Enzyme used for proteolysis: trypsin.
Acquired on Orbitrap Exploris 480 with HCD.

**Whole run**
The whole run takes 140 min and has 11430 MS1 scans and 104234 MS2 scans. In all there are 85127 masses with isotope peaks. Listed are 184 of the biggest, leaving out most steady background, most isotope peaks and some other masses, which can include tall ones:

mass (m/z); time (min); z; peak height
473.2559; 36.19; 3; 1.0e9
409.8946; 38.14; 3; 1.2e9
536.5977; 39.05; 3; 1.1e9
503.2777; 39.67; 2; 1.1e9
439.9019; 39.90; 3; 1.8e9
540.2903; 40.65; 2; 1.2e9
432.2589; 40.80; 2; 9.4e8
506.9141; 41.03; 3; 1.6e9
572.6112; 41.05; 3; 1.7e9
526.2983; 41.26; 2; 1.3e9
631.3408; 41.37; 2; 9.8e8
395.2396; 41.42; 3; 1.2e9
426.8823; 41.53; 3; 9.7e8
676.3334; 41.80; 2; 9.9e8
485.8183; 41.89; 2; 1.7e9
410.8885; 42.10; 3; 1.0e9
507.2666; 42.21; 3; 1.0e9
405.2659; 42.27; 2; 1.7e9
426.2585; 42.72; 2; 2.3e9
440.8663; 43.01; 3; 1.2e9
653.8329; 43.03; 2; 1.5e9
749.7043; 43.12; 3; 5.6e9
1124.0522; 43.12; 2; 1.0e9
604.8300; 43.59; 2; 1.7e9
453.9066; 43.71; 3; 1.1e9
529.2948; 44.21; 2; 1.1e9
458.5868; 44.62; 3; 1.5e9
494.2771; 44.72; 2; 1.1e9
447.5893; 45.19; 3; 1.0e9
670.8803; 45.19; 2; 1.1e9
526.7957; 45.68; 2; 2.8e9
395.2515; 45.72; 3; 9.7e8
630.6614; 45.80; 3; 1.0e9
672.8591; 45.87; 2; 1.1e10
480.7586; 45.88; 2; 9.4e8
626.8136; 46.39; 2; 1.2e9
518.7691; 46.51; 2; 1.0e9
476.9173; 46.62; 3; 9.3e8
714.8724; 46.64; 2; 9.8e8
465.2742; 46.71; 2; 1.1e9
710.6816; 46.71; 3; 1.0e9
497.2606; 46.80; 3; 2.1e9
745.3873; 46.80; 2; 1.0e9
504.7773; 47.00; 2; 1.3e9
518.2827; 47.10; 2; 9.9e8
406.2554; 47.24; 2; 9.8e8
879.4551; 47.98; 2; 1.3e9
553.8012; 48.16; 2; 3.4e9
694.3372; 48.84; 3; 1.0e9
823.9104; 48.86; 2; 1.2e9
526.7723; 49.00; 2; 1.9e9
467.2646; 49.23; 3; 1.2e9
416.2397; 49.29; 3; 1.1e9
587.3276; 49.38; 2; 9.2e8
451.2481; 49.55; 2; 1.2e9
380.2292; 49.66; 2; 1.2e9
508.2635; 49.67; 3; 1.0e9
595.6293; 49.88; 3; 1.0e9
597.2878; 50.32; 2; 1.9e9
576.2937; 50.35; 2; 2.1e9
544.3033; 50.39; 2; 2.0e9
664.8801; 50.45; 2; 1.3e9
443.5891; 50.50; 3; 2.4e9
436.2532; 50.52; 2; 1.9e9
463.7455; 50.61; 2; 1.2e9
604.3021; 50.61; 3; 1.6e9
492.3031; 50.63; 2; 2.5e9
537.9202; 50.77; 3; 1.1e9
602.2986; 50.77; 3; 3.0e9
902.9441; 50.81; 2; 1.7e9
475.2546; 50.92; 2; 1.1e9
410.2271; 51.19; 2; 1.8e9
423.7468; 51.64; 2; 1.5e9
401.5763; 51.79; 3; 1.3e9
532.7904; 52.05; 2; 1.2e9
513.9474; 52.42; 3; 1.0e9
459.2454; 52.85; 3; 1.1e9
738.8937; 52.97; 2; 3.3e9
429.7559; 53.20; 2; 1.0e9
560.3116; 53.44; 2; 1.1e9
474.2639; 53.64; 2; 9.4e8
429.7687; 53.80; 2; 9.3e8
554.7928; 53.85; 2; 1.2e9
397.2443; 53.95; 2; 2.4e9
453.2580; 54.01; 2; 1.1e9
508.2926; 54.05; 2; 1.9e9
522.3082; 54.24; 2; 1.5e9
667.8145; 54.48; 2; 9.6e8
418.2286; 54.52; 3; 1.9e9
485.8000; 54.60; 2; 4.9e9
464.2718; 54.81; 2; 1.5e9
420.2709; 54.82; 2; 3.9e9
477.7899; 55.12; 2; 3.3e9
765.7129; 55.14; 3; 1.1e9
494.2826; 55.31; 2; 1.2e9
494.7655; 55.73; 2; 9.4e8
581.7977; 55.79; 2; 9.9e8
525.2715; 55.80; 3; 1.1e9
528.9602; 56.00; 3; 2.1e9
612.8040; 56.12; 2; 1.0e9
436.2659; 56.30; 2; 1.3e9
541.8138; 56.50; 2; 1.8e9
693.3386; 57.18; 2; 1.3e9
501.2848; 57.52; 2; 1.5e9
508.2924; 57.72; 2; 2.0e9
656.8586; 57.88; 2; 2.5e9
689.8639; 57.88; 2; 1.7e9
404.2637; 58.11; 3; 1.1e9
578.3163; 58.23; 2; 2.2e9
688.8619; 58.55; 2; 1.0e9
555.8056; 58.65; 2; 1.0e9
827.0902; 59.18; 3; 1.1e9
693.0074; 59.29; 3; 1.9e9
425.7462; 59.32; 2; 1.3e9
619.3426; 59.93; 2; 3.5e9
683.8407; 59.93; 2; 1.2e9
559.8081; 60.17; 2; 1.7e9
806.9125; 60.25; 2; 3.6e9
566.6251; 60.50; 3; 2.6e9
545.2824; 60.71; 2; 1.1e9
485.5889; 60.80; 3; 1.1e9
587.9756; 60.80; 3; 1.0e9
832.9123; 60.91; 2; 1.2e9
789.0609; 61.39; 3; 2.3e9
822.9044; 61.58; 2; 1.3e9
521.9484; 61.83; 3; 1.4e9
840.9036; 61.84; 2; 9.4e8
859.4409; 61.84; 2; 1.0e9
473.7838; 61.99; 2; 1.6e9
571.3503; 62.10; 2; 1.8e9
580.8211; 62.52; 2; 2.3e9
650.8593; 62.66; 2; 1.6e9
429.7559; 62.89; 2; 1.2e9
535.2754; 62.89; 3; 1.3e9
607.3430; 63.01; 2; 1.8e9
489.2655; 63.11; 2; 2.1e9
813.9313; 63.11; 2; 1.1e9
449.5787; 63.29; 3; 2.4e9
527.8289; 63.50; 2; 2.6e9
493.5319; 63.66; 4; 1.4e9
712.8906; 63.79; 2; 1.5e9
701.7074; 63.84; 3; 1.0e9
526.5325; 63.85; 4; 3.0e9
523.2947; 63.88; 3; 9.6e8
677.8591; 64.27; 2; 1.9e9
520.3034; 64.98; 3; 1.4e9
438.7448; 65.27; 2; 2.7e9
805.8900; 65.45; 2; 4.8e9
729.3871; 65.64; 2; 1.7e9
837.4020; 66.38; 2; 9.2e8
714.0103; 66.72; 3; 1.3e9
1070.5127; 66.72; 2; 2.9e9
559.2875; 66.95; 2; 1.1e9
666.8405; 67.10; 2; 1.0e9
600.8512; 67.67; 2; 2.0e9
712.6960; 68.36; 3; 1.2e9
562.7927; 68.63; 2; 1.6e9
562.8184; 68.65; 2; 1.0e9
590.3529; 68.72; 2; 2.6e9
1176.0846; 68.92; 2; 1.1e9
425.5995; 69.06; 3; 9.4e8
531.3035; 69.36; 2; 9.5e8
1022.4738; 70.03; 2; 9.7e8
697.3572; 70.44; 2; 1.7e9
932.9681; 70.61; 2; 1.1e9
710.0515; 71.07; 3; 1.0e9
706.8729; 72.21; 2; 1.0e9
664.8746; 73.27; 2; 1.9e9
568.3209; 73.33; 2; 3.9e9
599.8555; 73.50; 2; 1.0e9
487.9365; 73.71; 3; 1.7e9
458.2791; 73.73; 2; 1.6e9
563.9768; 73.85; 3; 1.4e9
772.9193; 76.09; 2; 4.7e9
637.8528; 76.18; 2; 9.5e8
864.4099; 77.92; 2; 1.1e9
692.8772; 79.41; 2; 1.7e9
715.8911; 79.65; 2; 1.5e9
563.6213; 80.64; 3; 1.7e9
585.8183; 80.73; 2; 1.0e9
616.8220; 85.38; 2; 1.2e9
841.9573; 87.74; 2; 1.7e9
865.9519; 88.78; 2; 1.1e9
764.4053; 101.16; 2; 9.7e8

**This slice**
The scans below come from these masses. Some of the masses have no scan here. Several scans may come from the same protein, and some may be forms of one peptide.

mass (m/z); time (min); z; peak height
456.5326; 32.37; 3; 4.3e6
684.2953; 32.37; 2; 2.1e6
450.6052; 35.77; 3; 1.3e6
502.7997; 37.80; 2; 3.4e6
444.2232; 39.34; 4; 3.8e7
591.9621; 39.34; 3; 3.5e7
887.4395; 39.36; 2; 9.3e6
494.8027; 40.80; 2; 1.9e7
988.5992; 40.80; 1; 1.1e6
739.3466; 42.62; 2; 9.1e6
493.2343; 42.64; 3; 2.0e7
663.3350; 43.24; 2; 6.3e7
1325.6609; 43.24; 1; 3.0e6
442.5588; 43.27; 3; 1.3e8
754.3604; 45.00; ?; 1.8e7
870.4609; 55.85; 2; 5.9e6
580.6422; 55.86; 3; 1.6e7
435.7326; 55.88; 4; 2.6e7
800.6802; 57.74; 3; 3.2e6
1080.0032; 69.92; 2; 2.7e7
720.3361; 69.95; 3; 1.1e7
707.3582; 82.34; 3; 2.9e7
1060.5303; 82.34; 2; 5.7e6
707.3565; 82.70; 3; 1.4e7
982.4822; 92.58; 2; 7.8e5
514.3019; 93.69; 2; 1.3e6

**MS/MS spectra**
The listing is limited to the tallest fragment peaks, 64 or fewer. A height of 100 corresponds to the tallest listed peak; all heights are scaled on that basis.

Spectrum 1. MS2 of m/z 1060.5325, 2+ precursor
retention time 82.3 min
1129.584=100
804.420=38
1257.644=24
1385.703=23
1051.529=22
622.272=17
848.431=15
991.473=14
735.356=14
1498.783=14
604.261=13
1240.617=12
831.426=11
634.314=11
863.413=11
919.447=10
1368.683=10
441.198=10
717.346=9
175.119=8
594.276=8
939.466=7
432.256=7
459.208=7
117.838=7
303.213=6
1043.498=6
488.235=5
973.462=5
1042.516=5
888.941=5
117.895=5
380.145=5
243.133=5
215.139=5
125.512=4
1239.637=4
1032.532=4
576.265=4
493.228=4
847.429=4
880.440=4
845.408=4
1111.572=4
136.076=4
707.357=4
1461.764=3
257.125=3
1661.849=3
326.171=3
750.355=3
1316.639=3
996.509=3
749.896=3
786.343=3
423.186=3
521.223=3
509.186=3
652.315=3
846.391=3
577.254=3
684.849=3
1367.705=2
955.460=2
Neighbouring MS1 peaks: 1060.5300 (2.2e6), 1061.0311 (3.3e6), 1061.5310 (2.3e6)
Marked peaks: y1 175.119; y2 303.213; y3 432.256; y5 634.314; y7 804.420; y8 919.447; y9 1032.532; y10 1129.584; y11 1257.644; y12 1385.703; y13 1498.783; y13 2+ 749.896; y14 1661.849; y14 2+ 831.426; y15 2+ 888.941; y16 2+ 939.466; b2 243.133; b4 459.208; b5 622.272; b6 735.356; b7 863.413; b8 991.473; b11 1316.639; y10-H2O 1111.572; y11-H2O 1239.637; y11-NH3 1240.617; y12-NH3 1368.683; b3-H2O 326.171; b4-H2O 441.198; b5-H2O 604.261; b6-H2O 717.346; b7-H2O 845.408; b7-NH3 846.391; a2 215.139; a5 594.276; a6 707.357; prec-H2O 2+ 1051.529; int. QQ 257.125; int. TDY 380.145; int. LTDY 493.228; imm Y 136.076
Leading candidate: ELTDYLQQPLDGLSDEKR
Match probability: 0.99
Not ruled out: none found

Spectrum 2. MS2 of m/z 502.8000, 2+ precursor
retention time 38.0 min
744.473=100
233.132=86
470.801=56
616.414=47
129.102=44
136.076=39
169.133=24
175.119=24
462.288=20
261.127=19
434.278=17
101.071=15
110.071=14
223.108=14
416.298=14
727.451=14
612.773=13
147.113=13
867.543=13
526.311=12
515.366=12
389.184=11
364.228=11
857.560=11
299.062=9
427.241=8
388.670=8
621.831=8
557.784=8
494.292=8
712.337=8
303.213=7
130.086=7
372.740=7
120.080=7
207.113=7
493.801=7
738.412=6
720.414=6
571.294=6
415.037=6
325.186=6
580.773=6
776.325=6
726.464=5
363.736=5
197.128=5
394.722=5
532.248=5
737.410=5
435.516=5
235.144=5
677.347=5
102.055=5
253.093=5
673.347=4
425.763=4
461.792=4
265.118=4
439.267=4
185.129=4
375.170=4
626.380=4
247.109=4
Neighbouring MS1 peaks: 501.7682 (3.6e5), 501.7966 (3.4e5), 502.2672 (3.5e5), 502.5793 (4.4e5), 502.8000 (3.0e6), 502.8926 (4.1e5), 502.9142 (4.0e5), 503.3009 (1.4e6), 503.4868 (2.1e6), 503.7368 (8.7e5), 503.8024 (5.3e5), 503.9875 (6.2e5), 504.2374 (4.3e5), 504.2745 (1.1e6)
Marked peaks: y1 175.119; y2 303.213; y3 416.298; y4 515.366; y5 616.414; y6 744.473; y6 2+ 372.740; y7 857.560; b2 261.127; b3 389.184; y6-H2O 726.464; y6-NH3 727.451; y6-H2O 2+ 363.736; y6-NH3 2+ 364.228; b2-CH4SO 197.128; b3-CH4SO 325.186; b5-H2O 571.294; a2 233.132; prec-CH4SO 2+ 470.801; imm Q 101.071
Leading candidate: M(+15.99)IQTVIKR
Match probability: 0.99
Not ruled out: none found
Probable second peptide in the scan: NRGVVM(+15.99)NPVDHPM(+15.99)GGGEGR, charge 4, m/z 503.48; its peaks: b4 427.241; b5 526.311; y6 532.248; b6 673.347

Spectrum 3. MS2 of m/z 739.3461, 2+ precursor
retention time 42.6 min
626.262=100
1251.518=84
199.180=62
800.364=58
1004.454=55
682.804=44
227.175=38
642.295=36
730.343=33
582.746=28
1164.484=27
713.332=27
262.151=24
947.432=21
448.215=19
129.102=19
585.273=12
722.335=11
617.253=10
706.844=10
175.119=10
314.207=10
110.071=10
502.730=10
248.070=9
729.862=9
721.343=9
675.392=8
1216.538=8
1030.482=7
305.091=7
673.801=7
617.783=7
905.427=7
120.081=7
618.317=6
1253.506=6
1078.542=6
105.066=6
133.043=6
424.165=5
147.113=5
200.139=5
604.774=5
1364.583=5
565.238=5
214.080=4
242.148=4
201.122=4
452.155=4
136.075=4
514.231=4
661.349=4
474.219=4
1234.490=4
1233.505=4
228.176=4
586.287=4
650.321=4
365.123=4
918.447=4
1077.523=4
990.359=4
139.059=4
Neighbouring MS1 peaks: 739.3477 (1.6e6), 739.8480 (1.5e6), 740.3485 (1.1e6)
Marked peaks: y1 175.119; y2 262.151; y4 448.215; y5 585.273; y6 642.295; y7 713.332; y8 800.364; y9 947.432; y9 2+ 474.219; y10 1004.454; y10 2+ 502.730; y11 1164.484; y11 2+ 582.746; y12 1251.518; y12 2+ 626.262; y13 2+ 682.804; b2 227.175; b3 314.207; b10 1030.482; b12 1216.538; y12-H2O 1233.505; y12-NH3 1234.490; y12-H2O 2+ 617.253; y13-H2O 2+ 673.801; a2 199.180; prec-H2O 2+ 730.343; int. LS 201.122; int. SC(+57.02) 248.070; int. SC(+57.02)G 305.091; imm H 110.071; imm F 120.081; imm C(cam) 133.043; b2 13C 228.176
Leading candidate: ILSC(+57.02)GFSAGHGESR
Match probability: 0.99
Not ruled out: none found

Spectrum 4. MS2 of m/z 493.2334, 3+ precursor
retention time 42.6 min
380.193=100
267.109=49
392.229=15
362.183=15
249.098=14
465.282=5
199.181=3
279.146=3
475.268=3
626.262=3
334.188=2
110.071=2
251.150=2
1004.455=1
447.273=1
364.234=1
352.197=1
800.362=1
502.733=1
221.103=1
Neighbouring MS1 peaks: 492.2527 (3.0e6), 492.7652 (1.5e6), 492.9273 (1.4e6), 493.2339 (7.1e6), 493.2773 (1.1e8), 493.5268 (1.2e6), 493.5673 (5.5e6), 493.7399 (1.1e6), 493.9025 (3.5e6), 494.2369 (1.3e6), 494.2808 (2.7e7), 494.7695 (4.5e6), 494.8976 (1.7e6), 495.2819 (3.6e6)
Same neutral mass as scan 3, in a different charge state and at about the same time. Shared peaks include that scan's y8, y10, y10 2+ and y12 2+.
Marked peaks: y8 800.362; y10 1004.455; y10 2+ 502.733; y12 2+ 626.262; a2 199.181; imm H 110.071
Leading candidate: ILSC(+57.02)GFSAGHGESR
Match probability: 0.60
Not ruled out: anything else (0.40)

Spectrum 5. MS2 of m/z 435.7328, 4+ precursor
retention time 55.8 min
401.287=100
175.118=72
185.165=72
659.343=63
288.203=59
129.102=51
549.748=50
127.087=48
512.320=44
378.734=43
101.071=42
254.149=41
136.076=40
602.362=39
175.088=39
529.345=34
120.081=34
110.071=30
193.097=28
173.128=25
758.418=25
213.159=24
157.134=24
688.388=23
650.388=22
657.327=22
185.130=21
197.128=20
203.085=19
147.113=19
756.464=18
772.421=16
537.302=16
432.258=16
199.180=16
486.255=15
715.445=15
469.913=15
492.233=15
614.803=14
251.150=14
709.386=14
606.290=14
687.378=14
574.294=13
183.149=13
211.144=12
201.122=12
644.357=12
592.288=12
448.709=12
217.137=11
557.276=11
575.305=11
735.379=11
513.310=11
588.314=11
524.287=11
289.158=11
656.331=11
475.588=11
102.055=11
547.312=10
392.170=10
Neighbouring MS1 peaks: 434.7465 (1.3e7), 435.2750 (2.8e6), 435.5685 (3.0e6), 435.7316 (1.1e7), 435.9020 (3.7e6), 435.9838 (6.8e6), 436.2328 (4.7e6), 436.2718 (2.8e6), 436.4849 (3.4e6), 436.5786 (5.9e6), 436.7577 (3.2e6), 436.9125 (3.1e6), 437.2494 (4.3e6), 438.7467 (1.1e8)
Marked peaks: y1 175.118; y2 288.203; y3 401.287; y4 529.345; y12 3+ 475.588; b2 203.085; b9 2+ 492.233; b10 2+ 549.748; b11 2+ 606.290; y4-NH3 512.320; a2 175.088; imm Q 101.071; imm E 102.055; imm H 110.071
Leading candidate: AMLHTDKGEDLQLIR
Match probability: 0.99
Not ruled out: none found

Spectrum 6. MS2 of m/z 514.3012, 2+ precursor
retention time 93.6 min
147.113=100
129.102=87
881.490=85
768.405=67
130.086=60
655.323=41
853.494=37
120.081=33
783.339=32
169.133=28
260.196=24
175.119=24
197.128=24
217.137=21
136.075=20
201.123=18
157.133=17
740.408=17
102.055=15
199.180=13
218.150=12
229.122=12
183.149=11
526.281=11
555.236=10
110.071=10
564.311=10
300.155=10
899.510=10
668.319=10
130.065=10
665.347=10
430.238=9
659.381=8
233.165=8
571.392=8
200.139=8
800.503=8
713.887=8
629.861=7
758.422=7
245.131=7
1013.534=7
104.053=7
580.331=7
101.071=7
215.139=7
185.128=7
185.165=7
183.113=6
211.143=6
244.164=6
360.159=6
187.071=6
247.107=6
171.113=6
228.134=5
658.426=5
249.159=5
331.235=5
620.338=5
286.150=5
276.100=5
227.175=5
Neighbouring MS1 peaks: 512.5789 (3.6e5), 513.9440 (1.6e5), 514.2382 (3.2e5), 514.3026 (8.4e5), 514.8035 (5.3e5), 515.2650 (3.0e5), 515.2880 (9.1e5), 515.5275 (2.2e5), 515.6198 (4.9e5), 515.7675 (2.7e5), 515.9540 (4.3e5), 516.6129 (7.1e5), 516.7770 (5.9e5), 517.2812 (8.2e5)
Marked peaks: y1 147.113; y2 260.196; y5 658.426; b4 526.281; b5 655.323; b6 768.405; b7 881.490; y1-H2O 129.102; y1-NH3 130.086; a6 740.408; a7 853.494; imm E 102.055
Leading candidate: C(+39.99)IIRELLK
Match probability: 0.70
Not ruled out: anything else (0.30)

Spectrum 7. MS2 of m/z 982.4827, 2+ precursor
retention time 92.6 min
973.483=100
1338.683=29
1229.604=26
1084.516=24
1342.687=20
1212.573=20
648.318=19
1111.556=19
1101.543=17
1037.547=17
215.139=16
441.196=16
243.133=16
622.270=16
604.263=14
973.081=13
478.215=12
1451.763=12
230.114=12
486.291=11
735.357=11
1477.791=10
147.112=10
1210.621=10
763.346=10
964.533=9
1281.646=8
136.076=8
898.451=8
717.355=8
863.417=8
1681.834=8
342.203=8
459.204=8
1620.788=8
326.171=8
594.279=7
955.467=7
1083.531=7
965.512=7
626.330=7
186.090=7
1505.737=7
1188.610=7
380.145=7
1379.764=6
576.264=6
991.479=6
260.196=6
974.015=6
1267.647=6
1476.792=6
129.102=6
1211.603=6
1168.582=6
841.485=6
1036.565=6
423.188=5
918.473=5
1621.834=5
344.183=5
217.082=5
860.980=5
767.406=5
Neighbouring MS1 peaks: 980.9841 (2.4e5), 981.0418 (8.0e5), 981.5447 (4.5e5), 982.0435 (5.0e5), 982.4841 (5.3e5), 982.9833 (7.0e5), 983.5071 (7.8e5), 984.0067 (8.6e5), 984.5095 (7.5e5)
Against scan 1, the neutral mass is about 156.10 Da lighter. The peaks in common include that scan's b2, b4, b5, b6, b7 and b8. Shifted by that mass: scan 1's y2 to 147.112 (y1 here), y5 to 478.215 (y4 here), y7 to 648.318 (y6 here), y8 to 763.346 (y7 here), y10 to 973.483 (y9 here).
Marked peaks: y1 147.112; y4 478.215; y6 648.318; y7 763.346; y9 973.483; y10 1101.543; y11 1229.604; y12 1342.687; y13 1505.737; y14 1620.788; b2 243.133; b3 344.183; b4 459.204; b5 622.270; b6 735.357; b7 863.417; b8 991.479; y1-H2O 129.102; y9-H2O 955.467; y10-H2O 1083.531; y10-NH3 1084.516; y11-H2O 1211.603; y11-NH3 1212.573; b3-H2O 326.171; b4-H2O 441.196; b5-H2O 604.263; b6-H2O 717.355; a2 215.139; a5 594.279; int. TD 217.082; int. TDY 380.145; imm Y 136.076
Leading candidate: ELTDYLQQPLDGLSDEK
Match probability: 0.99
Not ruled out: none found

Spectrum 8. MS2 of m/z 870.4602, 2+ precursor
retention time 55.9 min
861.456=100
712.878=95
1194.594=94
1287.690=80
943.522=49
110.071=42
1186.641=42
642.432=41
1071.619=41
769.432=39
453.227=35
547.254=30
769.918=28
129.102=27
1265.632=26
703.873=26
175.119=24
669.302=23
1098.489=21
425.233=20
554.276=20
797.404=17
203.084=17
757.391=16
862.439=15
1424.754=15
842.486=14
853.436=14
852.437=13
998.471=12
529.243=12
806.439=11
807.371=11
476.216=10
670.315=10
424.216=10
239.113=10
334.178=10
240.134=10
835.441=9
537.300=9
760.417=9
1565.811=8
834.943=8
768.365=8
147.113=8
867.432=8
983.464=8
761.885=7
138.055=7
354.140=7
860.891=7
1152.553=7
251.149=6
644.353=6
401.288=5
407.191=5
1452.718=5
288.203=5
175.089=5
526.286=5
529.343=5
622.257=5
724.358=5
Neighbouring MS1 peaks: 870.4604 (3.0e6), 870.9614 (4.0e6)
Same neutral mass as scan 5, at another charge and at about the same time. Recurring here: scan 5's b2, y1, y2, y3 and y4.
Marked peaks: y1 175.119; y2 288.203; y3 401.288; y4 529.343; y5 642.432; y8 943.522; y9 1071.619; y10 1186.641; y11 1287.690; y11 2+ 644.353; y12 1424.754; y12 2+ 712.878; y14 2+ 834.943; b2 203.084; b4 453.227; b5 554.276; b6 669.302; b7 797.404; b9 983.464; b10 1098.489; b12 2+ 670.315; b13 1452.718; b14 1565.811; y12-H2O 2+ 703.873; y13-H2O 2+ 760.417; a2 175.089; a4 425.233; prec-H2O 2+ 861.456; int. HT 239.113; int. LH 251.149; int. HTD 354.140; imm H 110.071; y14 2+ 13C 835.441
Leading candidate: AMLHTDKGEDLQLIR
Match probability: 0.99
Not ruled out: none found

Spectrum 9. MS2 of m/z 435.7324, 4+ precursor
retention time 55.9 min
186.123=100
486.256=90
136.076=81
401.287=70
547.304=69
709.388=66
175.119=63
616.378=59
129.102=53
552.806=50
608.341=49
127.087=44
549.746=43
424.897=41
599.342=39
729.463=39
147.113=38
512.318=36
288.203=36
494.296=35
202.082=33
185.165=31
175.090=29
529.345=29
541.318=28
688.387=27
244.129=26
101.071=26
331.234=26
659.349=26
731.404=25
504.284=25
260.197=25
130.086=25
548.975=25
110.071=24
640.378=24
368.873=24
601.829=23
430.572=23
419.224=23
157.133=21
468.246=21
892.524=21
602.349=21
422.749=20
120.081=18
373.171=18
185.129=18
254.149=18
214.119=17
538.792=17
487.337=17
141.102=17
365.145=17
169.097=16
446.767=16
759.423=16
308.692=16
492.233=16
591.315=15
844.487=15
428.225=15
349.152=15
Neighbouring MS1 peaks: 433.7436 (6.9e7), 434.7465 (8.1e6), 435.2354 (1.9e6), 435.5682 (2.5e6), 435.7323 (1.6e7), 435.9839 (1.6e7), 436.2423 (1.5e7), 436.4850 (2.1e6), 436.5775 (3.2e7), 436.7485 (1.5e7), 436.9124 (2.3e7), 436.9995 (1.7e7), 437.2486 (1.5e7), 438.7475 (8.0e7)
The same precursor as scan 5 and at about the same time. Recurring here: scan 5's b9 2+, b10 2+, y1, y2, y3 and y4.
Marked peaks: y1 175.119; y2 288.203; y3 401.287; y4 529.345; b9 2+ 492.233; b10 2+ 549.746; y4-NH3 512.318; a2 175.090; imm Q 101.071; imm H 110.071
Leading candidate: AMLHTDKGEDLQLIR
Match probability: 0.90
Not ruled out: none found

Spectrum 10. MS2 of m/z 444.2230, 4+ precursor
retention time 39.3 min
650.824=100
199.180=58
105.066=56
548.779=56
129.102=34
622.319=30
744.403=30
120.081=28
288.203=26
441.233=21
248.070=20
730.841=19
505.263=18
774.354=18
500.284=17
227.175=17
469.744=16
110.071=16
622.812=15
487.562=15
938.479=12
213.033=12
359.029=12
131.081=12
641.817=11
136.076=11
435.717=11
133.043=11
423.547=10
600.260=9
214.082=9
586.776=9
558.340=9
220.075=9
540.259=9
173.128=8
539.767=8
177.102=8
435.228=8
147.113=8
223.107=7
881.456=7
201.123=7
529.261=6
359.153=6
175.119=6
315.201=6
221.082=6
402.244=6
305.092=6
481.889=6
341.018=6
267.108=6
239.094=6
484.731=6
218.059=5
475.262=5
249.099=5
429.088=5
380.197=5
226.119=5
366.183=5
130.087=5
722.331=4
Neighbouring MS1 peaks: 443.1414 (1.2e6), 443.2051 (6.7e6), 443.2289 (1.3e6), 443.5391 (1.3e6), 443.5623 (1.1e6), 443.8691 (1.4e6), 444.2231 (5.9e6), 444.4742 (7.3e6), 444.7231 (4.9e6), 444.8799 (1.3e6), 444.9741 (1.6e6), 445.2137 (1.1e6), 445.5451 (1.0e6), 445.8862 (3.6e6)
Against scan 3, this peptide measures about 296.19 Da heavier. Recurring here: that scan's b2. Shifted by that mass, divided by the ion's charge: that scan's y2 to 558.340 (y5 here), y4 to 744.403 (y7 here), y5 to 881.456 (y8 here), y6 to 938.479 (y9 here), y9 2+ to 622.319 (y12 2+ here).
Marked peaks: y1 147.113; y3 315.201; y5 558.340; y7 744.403; y8 881.456; y8 2+ 441.233; y9 938.479; y9 2+ 469.744; y10 2+ 505.263; y11 2+ 548.779; y12 2+ 622.319; y13 2+ 650.824; y14 2+ 730.841; y14 3+ 487.562; y15 2+ 774.354; b2 227.175; y1-H2O 129.102; y1-NH3 130.087; y2-NH3 201.123; y13-H2O 2+ 641.817; y14-NH3 2+ 722.331; a2 199.180; int. C(+57.02)G 218.059; int. SC(+57.02)-CO 220.075; int. SC(+57.02) 248.070; int. SC(+57.02)G 305.092; imm H 110.071; imm F 120.081; imm C(cam) 133.043
Leading candidate: ILSC(+57.02)GFSAGHGESRPAK
Match probability: 0.99
Not ruled out: none found

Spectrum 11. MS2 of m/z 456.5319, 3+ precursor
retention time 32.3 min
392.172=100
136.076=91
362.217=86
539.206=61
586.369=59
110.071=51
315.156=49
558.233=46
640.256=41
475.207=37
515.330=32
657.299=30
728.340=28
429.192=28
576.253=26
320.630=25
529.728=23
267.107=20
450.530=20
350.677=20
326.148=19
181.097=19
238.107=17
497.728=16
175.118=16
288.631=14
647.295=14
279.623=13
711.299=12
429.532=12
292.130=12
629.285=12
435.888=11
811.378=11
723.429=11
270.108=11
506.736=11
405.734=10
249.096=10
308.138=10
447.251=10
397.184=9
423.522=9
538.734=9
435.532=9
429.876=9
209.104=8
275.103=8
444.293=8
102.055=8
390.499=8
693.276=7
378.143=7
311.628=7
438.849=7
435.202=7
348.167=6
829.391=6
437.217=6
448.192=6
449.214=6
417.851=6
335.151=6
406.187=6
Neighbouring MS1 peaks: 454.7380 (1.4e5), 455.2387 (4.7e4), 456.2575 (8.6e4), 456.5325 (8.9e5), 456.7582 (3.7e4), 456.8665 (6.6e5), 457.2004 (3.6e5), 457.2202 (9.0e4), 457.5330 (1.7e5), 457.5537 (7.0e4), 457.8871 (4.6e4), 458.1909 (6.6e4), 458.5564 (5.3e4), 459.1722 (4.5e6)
Marked peaks: y1 175.118; y2 335.151; y3 392.172; y4 539.206; y4 2+ 270.108; y5 640.256; y5 2+ 320.630; y6 711.299; y9 2+ 538.734; b2 292.130; b3 429.192; b4 558.233; b4 2+ 279.623; b5 657.299; b6 728.340; b7 829.391; y4-CH4SO 475.207; y4-CH4SO 2+ 238.107; y5-CH4SO 2+ 288.631; y5-H2O 2+ 311.628; y6-CH4SO 647.295; y6-H2O 693.276; y9-CH4SO 2+ 506.736; y9-H2O 2+ 529.728; b2-NH3 275.103; b7-H2O 811.378; b7-H2O 2+ 406.187; prec-CH4SO 3+ 435.202; prec-H2O 3+ 450.530; int. HE 267.107; int. HEVA 437.217; imm E 102.055; imm H 110.071; imm Y 136.076
Leading candidate: YQHEVATM(+15.99)GC(+57.02)R
Match probability: 0.99
Not ruled out: none found

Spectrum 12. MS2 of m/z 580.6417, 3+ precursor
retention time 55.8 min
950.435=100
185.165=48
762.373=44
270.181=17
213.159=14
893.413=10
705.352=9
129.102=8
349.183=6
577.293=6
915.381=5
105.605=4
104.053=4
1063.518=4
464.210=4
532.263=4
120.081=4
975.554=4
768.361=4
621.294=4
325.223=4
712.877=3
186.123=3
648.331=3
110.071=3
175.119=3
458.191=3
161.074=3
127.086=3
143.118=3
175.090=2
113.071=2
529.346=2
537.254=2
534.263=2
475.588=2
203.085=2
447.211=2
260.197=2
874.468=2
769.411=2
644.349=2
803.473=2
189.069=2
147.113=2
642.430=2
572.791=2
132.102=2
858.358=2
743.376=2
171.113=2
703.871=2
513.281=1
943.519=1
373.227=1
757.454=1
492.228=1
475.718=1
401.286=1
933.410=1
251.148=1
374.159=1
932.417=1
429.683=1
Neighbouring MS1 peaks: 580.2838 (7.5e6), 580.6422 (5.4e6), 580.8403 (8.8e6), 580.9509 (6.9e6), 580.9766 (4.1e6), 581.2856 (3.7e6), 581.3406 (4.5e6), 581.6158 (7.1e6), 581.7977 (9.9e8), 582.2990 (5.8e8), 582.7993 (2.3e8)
The same neutral mass as scan 5, in a different charge state and at about the same time. The peaks in common include that scan's b2, b9 2+, y1, y3, y4 and y12 3+.
Marked peaks: y1 175.119; y3 401.286; y4 529.346; y5 642.430; y6 757.454; y8 943.519; y11 2+ 644.349; y12 2+ 712.877; y12 3+ 475.588; y13 3+ 513.281; b2 203.085; b9 2+ 492.228; y12-H2O 2+ 703.871; a2 175.090; imm M 104.053; imm H 110.071
Leading candidate: AMLHTDKGEDLQLIR
Match probability: 0.90
Not ruled out: none found

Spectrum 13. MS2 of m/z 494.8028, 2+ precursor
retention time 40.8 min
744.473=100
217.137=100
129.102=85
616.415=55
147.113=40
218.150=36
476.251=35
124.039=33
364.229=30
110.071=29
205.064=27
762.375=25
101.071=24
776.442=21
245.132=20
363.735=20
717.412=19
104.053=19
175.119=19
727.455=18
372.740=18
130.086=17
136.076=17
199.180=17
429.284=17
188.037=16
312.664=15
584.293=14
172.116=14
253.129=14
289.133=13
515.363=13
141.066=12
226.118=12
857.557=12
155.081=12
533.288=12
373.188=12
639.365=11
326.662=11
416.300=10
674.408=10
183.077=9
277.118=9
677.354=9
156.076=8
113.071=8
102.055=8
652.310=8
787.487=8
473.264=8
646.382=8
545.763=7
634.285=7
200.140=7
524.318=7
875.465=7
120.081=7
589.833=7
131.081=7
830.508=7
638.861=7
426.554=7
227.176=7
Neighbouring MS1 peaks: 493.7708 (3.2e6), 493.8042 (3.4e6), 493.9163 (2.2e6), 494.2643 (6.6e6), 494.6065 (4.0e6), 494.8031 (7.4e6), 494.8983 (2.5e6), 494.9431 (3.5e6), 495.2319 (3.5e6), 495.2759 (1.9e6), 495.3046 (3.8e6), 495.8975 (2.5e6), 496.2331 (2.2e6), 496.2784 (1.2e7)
Relative to scan 2, the neutral mass is about 15.99 Da lighter. Shared peaks include that scan's y1, y3, y4, y5, y6, y6 2+ and y7. Moved by the same mass: scan 2's b2 to 245.132, b3 to 373.188.
Marked peaks: y1 175.119; y3 416.300; y4 515.363; y5 616.415; y6 744.473; y6 2+ 372.740; y7 857.557; y7 2+ 429.284; b2 245.132; b3 373.188; y6-H2O 2+ 363.735; y6-NH3 2+ 364.229; a2 217.137; imm Q 101.071; imm M 104.053
Leading candidate: MIQTVIKR
Match probability: 0.99
Not ruled out: none found

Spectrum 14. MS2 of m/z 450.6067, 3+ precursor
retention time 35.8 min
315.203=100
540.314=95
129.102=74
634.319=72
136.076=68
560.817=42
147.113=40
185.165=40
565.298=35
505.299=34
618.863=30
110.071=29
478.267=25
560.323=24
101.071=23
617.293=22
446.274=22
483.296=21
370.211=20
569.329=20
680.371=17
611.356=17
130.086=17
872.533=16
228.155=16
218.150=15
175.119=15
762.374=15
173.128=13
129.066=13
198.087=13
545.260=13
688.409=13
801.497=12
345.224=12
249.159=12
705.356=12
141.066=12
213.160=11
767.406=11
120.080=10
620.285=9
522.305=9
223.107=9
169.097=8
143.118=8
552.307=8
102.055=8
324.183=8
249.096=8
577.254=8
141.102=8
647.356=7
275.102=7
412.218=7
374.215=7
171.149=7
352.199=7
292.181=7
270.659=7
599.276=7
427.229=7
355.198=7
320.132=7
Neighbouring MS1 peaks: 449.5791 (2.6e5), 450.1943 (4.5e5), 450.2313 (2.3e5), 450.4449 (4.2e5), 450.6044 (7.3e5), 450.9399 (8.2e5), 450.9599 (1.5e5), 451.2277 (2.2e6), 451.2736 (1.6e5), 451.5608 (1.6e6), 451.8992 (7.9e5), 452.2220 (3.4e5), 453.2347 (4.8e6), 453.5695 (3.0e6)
Marked peaks: y1 175.119; y3 345.224; y4 446.274; y6 688.409; y7 801.497; y8 872.533; y9 2+ 505.299; y10 2+ 569.329; y11 2+ 618.863; b2 213.160; y10-H2O 2+ 560.323; y10-NH3 2+ 560.817; a2 185.165; imm Q 101.071; imm H 110.071
Leading candidate: IVQHAINKTVAR
Match probability: 0.99
Not ruled out: none found

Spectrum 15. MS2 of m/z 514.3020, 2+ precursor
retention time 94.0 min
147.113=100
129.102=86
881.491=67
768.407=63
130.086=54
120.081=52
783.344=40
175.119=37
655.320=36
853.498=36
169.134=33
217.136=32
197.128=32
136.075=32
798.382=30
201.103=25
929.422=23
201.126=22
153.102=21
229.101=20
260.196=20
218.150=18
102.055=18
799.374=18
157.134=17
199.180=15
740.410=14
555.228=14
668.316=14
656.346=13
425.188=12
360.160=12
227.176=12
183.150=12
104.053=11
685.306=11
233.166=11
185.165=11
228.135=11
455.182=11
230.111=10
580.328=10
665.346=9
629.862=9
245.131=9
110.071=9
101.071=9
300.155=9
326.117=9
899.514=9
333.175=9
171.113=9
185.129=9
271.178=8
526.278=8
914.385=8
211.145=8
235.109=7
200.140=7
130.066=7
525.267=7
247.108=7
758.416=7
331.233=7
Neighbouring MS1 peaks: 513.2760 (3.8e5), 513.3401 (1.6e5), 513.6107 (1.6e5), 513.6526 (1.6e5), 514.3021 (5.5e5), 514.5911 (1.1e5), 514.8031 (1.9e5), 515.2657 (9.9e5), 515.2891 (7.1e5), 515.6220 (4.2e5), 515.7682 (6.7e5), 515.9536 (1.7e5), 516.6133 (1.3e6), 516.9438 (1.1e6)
Marked peaks: y1 147.113; y2 260.196; b4 526.278; b5 655.320; b6 768.407; b7 881.491; y1-H2O 129.102; y1-NH3 130.086; a2 229.101; a6 740.410; a7 853.498; imm E 102.055
Leading candidate: C(+39.99)IIRELLK
Match probability: 0.55
Not ruled out: anything else (0.45)

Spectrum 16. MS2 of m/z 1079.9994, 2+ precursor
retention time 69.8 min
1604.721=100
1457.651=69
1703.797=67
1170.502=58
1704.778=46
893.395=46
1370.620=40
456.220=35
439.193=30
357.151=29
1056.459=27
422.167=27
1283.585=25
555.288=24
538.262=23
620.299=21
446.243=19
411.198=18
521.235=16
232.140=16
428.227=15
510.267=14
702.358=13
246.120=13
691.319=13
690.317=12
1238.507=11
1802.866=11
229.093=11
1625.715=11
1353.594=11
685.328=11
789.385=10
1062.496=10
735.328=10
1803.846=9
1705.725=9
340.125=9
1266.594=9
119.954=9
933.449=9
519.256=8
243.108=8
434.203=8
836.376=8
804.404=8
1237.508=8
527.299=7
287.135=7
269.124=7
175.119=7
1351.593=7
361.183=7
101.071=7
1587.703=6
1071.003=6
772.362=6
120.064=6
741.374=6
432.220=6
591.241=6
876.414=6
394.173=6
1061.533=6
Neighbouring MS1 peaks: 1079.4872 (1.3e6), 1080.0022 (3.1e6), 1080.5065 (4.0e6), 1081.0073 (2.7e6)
Marked peaks: y1 175.119; y2 232.140; y3 361.183; y4 432.220; y5 519.256; y6 620.299; y7 735.328; y8 836.376; y9 893.395; y10 1056.459; y11 1170.502; y12 1283.585; y13 1370.620; y14 1457.651; y15 1604.721; y16 1703.797; y17 1802.866; b3 229.093; b4 357.151; b5 456.220; b6 555.288; b7 702.358; b8 789.385; b9 876.414; y13-NH3 1353.594; y15-NH3 1587.703; b4-NH3 340.125; b5-NH3 439.193; b6-NH3 538.262; b7-NH3 685.328; b8-NH3 772.362; a5 428.227; prec-H2O 2+ 1071.003; int. NQ 243.108; imm Q 101.071
Leading candidate: GGNQVVFSSINYGTDTSAEGR
Match probability: 0.99
Not ruled out: none found

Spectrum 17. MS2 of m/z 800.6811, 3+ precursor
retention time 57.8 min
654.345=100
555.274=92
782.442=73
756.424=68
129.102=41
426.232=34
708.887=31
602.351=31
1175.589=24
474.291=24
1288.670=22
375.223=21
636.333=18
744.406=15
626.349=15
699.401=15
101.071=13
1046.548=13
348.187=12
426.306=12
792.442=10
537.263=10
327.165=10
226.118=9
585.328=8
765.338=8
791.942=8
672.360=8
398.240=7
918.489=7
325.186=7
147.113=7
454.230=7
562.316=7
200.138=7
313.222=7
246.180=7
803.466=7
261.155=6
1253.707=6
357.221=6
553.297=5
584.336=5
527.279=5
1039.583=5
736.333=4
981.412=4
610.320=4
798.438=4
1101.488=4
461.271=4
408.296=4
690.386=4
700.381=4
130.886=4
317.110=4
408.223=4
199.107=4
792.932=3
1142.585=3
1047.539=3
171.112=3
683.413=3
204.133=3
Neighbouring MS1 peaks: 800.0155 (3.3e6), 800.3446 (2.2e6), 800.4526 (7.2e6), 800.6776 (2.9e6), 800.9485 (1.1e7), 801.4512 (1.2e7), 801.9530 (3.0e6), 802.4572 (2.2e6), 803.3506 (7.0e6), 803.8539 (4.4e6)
Marked peaks: y1 147.113; y7 765.338; y9 981.412; b3 317.110; b10 1101.488; y1-H2O 129.102
Leading candidate: SNDVTRENANMNADTPAGMMMK picked at isotope +2
Match probability: 0.40
Not ruled out: anything else (0.60)

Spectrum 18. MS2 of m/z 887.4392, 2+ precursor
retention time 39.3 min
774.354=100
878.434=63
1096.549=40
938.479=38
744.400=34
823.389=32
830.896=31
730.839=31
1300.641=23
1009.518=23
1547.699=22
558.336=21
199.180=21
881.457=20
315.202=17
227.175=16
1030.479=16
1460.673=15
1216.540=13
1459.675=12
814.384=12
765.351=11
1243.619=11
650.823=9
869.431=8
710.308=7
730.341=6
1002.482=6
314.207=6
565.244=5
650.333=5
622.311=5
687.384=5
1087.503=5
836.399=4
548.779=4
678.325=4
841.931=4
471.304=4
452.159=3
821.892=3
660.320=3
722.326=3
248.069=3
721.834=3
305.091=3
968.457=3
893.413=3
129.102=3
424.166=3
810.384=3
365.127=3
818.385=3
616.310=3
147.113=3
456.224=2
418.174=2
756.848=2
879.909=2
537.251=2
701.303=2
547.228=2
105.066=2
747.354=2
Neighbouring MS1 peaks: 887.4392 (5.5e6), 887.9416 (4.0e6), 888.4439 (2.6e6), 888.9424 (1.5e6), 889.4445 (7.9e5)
Same neutral mass as scan 10, at another charge and at about the same time. The peaks in common include scan 10's y7, y8, y9, y11 2+, y12 2+, y13 2+, y14 2+ and y15 2+.
Marked peaks: y1 147.113; y3 315.202; y4 471.304; y5 558.336; y6 687.384; y7 744.400; y8 881.457; y9 938.479; y10 1009.518; y11 1096.549; y11 2+ 548.779; y12 1243.619; y12 2+ 622.311; y13 1300.641; y13 2+ 650.823; y14 1460.673; y14 2+ 730.839; y15 1547.699; y15 2+ 774.354; y16 2+ 830.896; b2 227.175; b3 314.207; b6 678.325; b8 836.399; b9 893.413; b10 1030.479; b11 1087.503; b12 1216.540; b14 1459.675; b14 2+ 730.341; b16 2+ 814.384; y1-H2O 129.102; y14-NH3 2+ 722.326; y16-H2O 2+ 821.892; b4-H2O 456.224; b6-H2O 660.320; b7-H2O 747.354; b8-H2O 818.385; b14-NH3 2+ 721.834; a2 199.180; a6 650.333; a10 1002.482; prec-H2O 2+ 878.434; int. SC(+57.02) 248.069; int. SC(+57.02)G 305.091; int. C(+57.02)GF 365.127; int. LSC(+57.02)G 418.174; int. SC(+57.02)GF 452.159
Leading candidate: ILSC(+57.02)GFSAGHGESRPAK
Match probability: 0.99
Not ruled out: none found

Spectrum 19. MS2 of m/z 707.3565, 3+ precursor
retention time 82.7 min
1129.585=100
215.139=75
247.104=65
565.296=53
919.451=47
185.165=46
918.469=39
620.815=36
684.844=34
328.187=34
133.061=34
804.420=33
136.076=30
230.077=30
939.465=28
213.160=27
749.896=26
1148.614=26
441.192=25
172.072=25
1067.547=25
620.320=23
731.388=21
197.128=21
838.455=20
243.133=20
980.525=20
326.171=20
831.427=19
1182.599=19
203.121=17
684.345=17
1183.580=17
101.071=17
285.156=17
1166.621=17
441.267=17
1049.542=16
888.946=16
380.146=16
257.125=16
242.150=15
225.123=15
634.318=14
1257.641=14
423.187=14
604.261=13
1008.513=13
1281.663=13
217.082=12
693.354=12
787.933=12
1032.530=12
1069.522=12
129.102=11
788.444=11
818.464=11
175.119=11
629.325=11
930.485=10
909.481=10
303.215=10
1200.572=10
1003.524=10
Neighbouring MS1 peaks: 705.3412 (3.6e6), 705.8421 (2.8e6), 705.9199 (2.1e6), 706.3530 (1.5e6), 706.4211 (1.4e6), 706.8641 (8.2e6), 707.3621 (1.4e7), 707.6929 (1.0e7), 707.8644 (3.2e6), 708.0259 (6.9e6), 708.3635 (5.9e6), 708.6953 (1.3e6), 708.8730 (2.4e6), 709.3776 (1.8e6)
Same neutral mass as scan 1, at another charge and at about the same time. The peaks in common include that scan's y8, y9, y10, y11, y13 2+, y14 2+, y15 2+ and y16 2+.
Marked peaks: y1 175.119; y2 303.215; y5 634.318; y7 804.420; y8 919.451; y9 1032.530; y10 1129.585; y10 2+ 565.296; y11 1257.641; y11 2+ 629.325; y12 2+ 693.354; y13 2+ 749.896; y14 2+ 831.427; y15 2+ 888.946; y16 2+ 939.465; b2 243.133; y11-H2O 2+ 620.320; y11-NH3 2+ 620.815; y12-H2O 2+ 684.345; y12-NH3 2+ 684.844; b2-H2O 225.123; b3-H2O 326.171; b5-H2O 604.261; a2 215.139; int. TD 217.082; int. LQ 242.150; int. QQ 257.125; int. TDY 380.146; imm Q 101.071; imm Y 136.076
Leading candidate: ELTDYLQQPLDGLSDEKR
Match probability: 0.99
Not ruled out: none found
Probable second peptide in the scan: VLDLIAHM(+15.99)ASVNN, charge 2, m/z 706.87; its peaks: y1 133.061; b2 213.160; y2 247.104; b3 328.187; b4 441.267; b8 909.481; b9 980.525; b11 1166.621; y11 1200.572

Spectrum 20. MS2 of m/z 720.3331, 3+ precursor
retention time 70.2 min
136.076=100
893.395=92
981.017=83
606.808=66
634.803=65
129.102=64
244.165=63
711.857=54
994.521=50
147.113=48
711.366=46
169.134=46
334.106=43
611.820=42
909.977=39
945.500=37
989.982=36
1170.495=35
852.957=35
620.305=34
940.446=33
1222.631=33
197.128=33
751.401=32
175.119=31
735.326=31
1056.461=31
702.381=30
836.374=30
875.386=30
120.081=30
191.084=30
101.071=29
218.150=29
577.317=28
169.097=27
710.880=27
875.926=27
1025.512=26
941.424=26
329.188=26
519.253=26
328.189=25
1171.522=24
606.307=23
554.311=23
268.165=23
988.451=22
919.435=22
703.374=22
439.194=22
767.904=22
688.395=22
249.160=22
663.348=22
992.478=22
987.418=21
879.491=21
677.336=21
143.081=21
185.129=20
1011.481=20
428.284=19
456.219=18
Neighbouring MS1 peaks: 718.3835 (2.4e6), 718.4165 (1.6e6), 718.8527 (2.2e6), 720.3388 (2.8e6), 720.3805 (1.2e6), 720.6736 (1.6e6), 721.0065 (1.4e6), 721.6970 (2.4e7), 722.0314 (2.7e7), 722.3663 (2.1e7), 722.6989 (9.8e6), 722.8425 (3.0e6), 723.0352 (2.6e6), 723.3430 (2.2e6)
Same neutral mass as scan 16, in a different charge state and at about the same time. Recurring here: that scan's y1, y5, y6, y7, y8, y9, y10 and y11.
Marked peaks: y1 175.119; y5 519.253; y6 620.305; y7 735.326; y8 836.374; y9 893.395; y10 1056.461; y11 1170.495; b5 456.219; y9-H2O 875.386; b5-NH3 439.194; imm Q 101.071; imm F 120.081; imm Y 136.076
Leading candidate: GGNQVVFSSINYGTDTSAEGR
Match probability: 0.90
Not ruled out: none found

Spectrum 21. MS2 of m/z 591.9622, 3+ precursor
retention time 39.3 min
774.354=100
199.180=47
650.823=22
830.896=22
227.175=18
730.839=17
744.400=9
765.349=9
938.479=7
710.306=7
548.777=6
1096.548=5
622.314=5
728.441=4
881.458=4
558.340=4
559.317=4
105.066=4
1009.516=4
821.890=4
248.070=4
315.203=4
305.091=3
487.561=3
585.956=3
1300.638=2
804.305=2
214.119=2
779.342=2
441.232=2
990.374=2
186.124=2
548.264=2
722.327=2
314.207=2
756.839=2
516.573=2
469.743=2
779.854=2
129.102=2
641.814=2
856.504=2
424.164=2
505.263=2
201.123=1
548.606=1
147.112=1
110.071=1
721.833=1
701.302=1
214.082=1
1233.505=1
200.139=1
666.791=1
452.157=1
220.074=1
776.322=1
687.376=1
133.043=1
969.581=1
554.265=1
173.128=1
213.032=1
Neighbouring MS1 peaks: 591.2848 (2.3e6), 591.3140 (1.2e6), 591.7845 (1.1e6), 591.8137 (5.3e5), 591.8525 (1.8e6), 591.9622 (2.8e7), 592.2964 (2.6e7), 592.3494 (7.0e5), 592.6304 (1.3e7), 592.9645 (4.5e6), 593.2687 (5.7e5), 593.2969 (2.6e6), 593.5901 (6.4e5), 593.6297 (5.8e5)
The same neutral mass as scan 18, in a different charge state and at about the same time. The peaks in common include that scan's y11, y11 2+, y12 2+, y13, y13 2+, y14 2+, y15 2+ and y16 2+.
Marked peaks: y1 147.112; y3 315.203; y5 558.340; y6 687.376; y7 744.400; y8 881.458; y8 2+ 441.232; y9 938.479; y9 2+ 469.743; y10 1009.516; y10 2+ 505.263; y11 1096.548; y11 2+ 548.777; y12 2+ 622.314; y13 1300.638; y13 2+ 650.823; y14 2+ 730.839; y14 3+ 487.561; y15 2+ 774.354; y15 3+ 516.573; y16 2+ 830.896; y16 3+ 554.265; b2 227.175; b3 314.207; y1-H2O 129.102; y2-H2O 200.139; y2-NH3 201.123; y13-H2O 2+ 641.814; y14-NH3 2+ 722.327; y16-H2O 2+ 821.890; b14-NH3 2+ 721.833; a2 199.180; prec-H2O 3+ 585.956; int. SC(+57.02)-CO 220.074; int. SC(+57.02) 248.070; int. SC(+57.02)G 305.091; int. SC(+57.02)GF 452.157; imm H 110.071; imm C(cam) 133.043
Leading candidate: ILSC(+57.02)GFSAGHGESRPAK
Match probability: 0.99
Not ruled out: none found

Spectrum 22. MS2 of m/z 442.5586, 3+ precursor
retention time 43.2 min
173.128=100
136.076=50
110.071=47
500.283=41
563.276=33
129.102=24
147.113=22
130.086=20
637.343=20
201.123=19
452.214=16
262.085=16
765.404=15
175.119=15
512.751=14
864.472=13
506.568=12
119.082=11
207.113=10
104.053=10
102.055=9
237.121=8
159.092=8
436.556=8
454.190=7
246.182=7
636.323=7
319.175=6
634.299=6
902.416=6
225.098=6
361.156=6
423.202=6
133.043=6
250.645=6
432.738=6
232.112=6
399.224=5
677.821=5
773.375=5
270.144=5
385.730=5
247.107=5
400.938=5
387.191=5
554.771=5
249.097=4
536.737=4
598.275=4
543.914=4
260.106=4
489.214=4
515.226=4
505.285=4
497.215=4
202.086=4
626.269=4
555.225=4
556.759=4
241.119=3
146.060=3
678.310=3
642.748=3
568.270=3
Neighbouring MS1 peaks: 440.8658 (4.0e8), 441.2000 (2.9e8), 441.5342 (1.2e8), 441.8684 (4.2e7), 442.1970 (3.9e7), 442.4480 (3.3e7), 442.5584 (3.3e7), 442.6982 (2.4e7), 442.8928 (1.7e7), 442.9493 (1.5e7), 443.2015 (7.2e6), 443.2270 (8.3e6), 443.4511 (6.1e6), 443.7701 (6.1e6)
Marked peaks: y1 175.119; y4 500.283; y4 2+ 250.645; y5 637.343; y5 2+ 319.175; y6 765.404; y7 864.472; y7 2+ 432.738; y8 2+ 512.751; y9 2+ 563.276; b2 201.123; a2 173.128; prec-H2O 3+ 436.556; int. C(+57.02)V-CO 232.112; int. C(+57.02)V 260.106; int. TC(+57.02) 262.085; int. TC(+57.02)V 361.156; int. TC(+57.02)VQ 489.214; imm H 110.071; imm C(cam) 133.043
Leading candidate: SLTC(+57.02)VQHPLDR
Match probability: 0.99
Not ruled out: none found

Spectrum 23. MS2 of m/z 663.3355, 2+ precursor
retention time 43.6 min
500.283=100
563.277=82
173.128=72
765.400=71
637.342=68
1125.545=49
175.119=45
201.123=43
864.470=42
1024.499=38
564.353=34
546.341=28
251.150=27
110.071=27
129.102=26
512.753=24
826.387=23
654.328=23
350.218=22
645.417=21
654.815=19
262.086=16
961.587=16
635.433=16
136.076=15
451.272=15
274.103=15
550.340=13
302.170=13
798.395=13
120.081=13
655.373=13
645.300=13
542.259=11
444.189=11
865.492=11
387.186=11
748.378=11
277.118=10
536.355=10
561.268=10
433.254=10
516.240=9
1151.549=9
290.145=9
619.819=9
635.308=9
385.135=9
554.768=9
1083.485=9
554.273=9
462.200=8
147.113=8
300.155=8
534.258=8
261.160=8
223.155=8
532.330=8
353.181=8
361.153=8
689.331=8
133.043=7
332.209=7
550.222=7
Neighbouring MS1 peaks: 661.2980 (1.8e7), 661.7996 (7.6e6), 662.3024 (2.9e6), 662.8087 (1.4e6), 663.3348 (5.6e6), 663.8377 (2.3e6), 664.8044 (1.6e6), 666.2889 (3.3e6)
The same neutral mass as scan 22, at another charge and at about the same time. Recurring here: that scan's b2, y1, y4, y5, y6, y7, y8 2+ and y9 2+.
Marked peaks: y1 175.119; y2 290.145; y4 500.283; y5 637.342; y6 765.400; y7 864.470; y8 1024.499; y8 2+ 512.753; y9 1125.545; y9 2+ 563.277; y10 2+ 619.819; b2 201.123; b3 302.170; b4 462.200; b5 561.268; b6 689.331; b7 826.387; b10 1151.549; y6-NH3 748.378; y9-H2O 2+ 554.273; y9-NH3 2+ 554.768; b4-H2O 444.189; a2 173.128; a7 798.395; prec-H2O 2+ 654.328; int. TC(+57.02) 262.086; int. TC(+57.02)V 361.153; imm H 110.071; imm C(cam) 133.043
Leading candidate: SLTC(+57.02)VQHPLDR
Match probability: 0.99
Not ruled out: none found

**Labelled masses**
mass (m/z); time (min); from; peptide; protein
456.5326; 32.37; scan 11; YQHEVATM(+15.99)GC(+57.02)R; nrdD
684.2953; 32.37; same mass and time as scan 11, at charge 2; YQHEVATM(+15.99)GC(+57.02)R; nrdD
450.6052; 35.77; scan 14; IVQHAINKTVAR; nrdD
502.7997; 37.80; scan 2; M(+15.99)IQTVIKR; nrdD
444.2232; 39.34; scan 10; ILSC(+57.02)GFSAGHGESRPAK; nrdD
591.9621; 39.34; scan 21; ILSC(+57.02)GFSAGHGESRPAK; nrdD
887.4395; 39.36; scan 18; ILSC(+57.02)GFSAGHGESRPAK; nrdD
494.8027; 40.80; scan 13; MIQTVIKR; nrdD
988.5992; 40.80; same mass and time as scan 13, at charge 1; MIQTVIKR; nrdD
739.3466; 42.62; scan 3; ILSC(+57.02)GFSAGHGESR; nrdD
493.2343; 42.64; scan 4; ILSC(+57.02)GFSAGHGESR (uncertain); nrdD, if the peptide is right
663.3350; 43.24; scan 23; SLTC(+57.02)VQHPLDR; nrdD
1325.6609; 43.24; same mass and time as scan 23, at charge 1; SLTC(+57.02)VQHPLDR; nrdD
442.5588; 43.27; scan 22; SLTC(+57.02)VQHPLDR; nrdD
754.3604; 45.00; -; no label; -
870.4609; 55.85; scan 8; AMLHTDKGEDLQLIR; nrdD
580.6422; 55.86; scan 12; AMLHTDKGEDLQLIR; nrdD
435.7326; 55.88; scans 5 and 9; AMLHTDKGEDLQLIR; nrdD
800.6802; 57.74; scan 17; SNDVTRENANMNADTPAGMMMK picked at isotope +2 (only a guess); nrdD, if the peptide is right
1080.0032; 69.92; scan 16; GGNQVVFSSINYGTDTSAEGR; nrdD
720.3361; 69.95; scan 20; GGNQVVFSSINYGTDTSAEGR; nrdD
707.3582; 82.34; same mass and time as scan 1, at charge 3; ELTDYLQQPLDGLSDEKR; nrdD
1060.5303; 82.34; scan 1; ELTDYLQQPLDGLSDEKR; nrdD
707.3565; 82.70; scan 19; ELTDYLQQPLDGLSDEKR; nrdD
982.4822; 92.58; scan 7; ELTDYLQQPLDGLSDEK; nrdD
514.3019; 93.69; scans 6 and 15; C(+39.99)IIRELLK (uncertain); nrdD, if the peptide is right

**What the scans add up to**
- Scans 1, 2, 3, 5, 7, 8, 9, 10, 11, 12, 13, 14, 16, 18, 19, 20, 21, 22 and 23: 10 peptides of Anaerobic ribonucleoside-triphosphate reductase (nrdD, A0A6N2UQF2, Bacteroides intestinalis). These scans cover residues 1-8, 27-41, 168-195, 258-287, 306-326 and 407-417 of its 735 residues. Scans 4, 6, 15 and 17 may belong here too.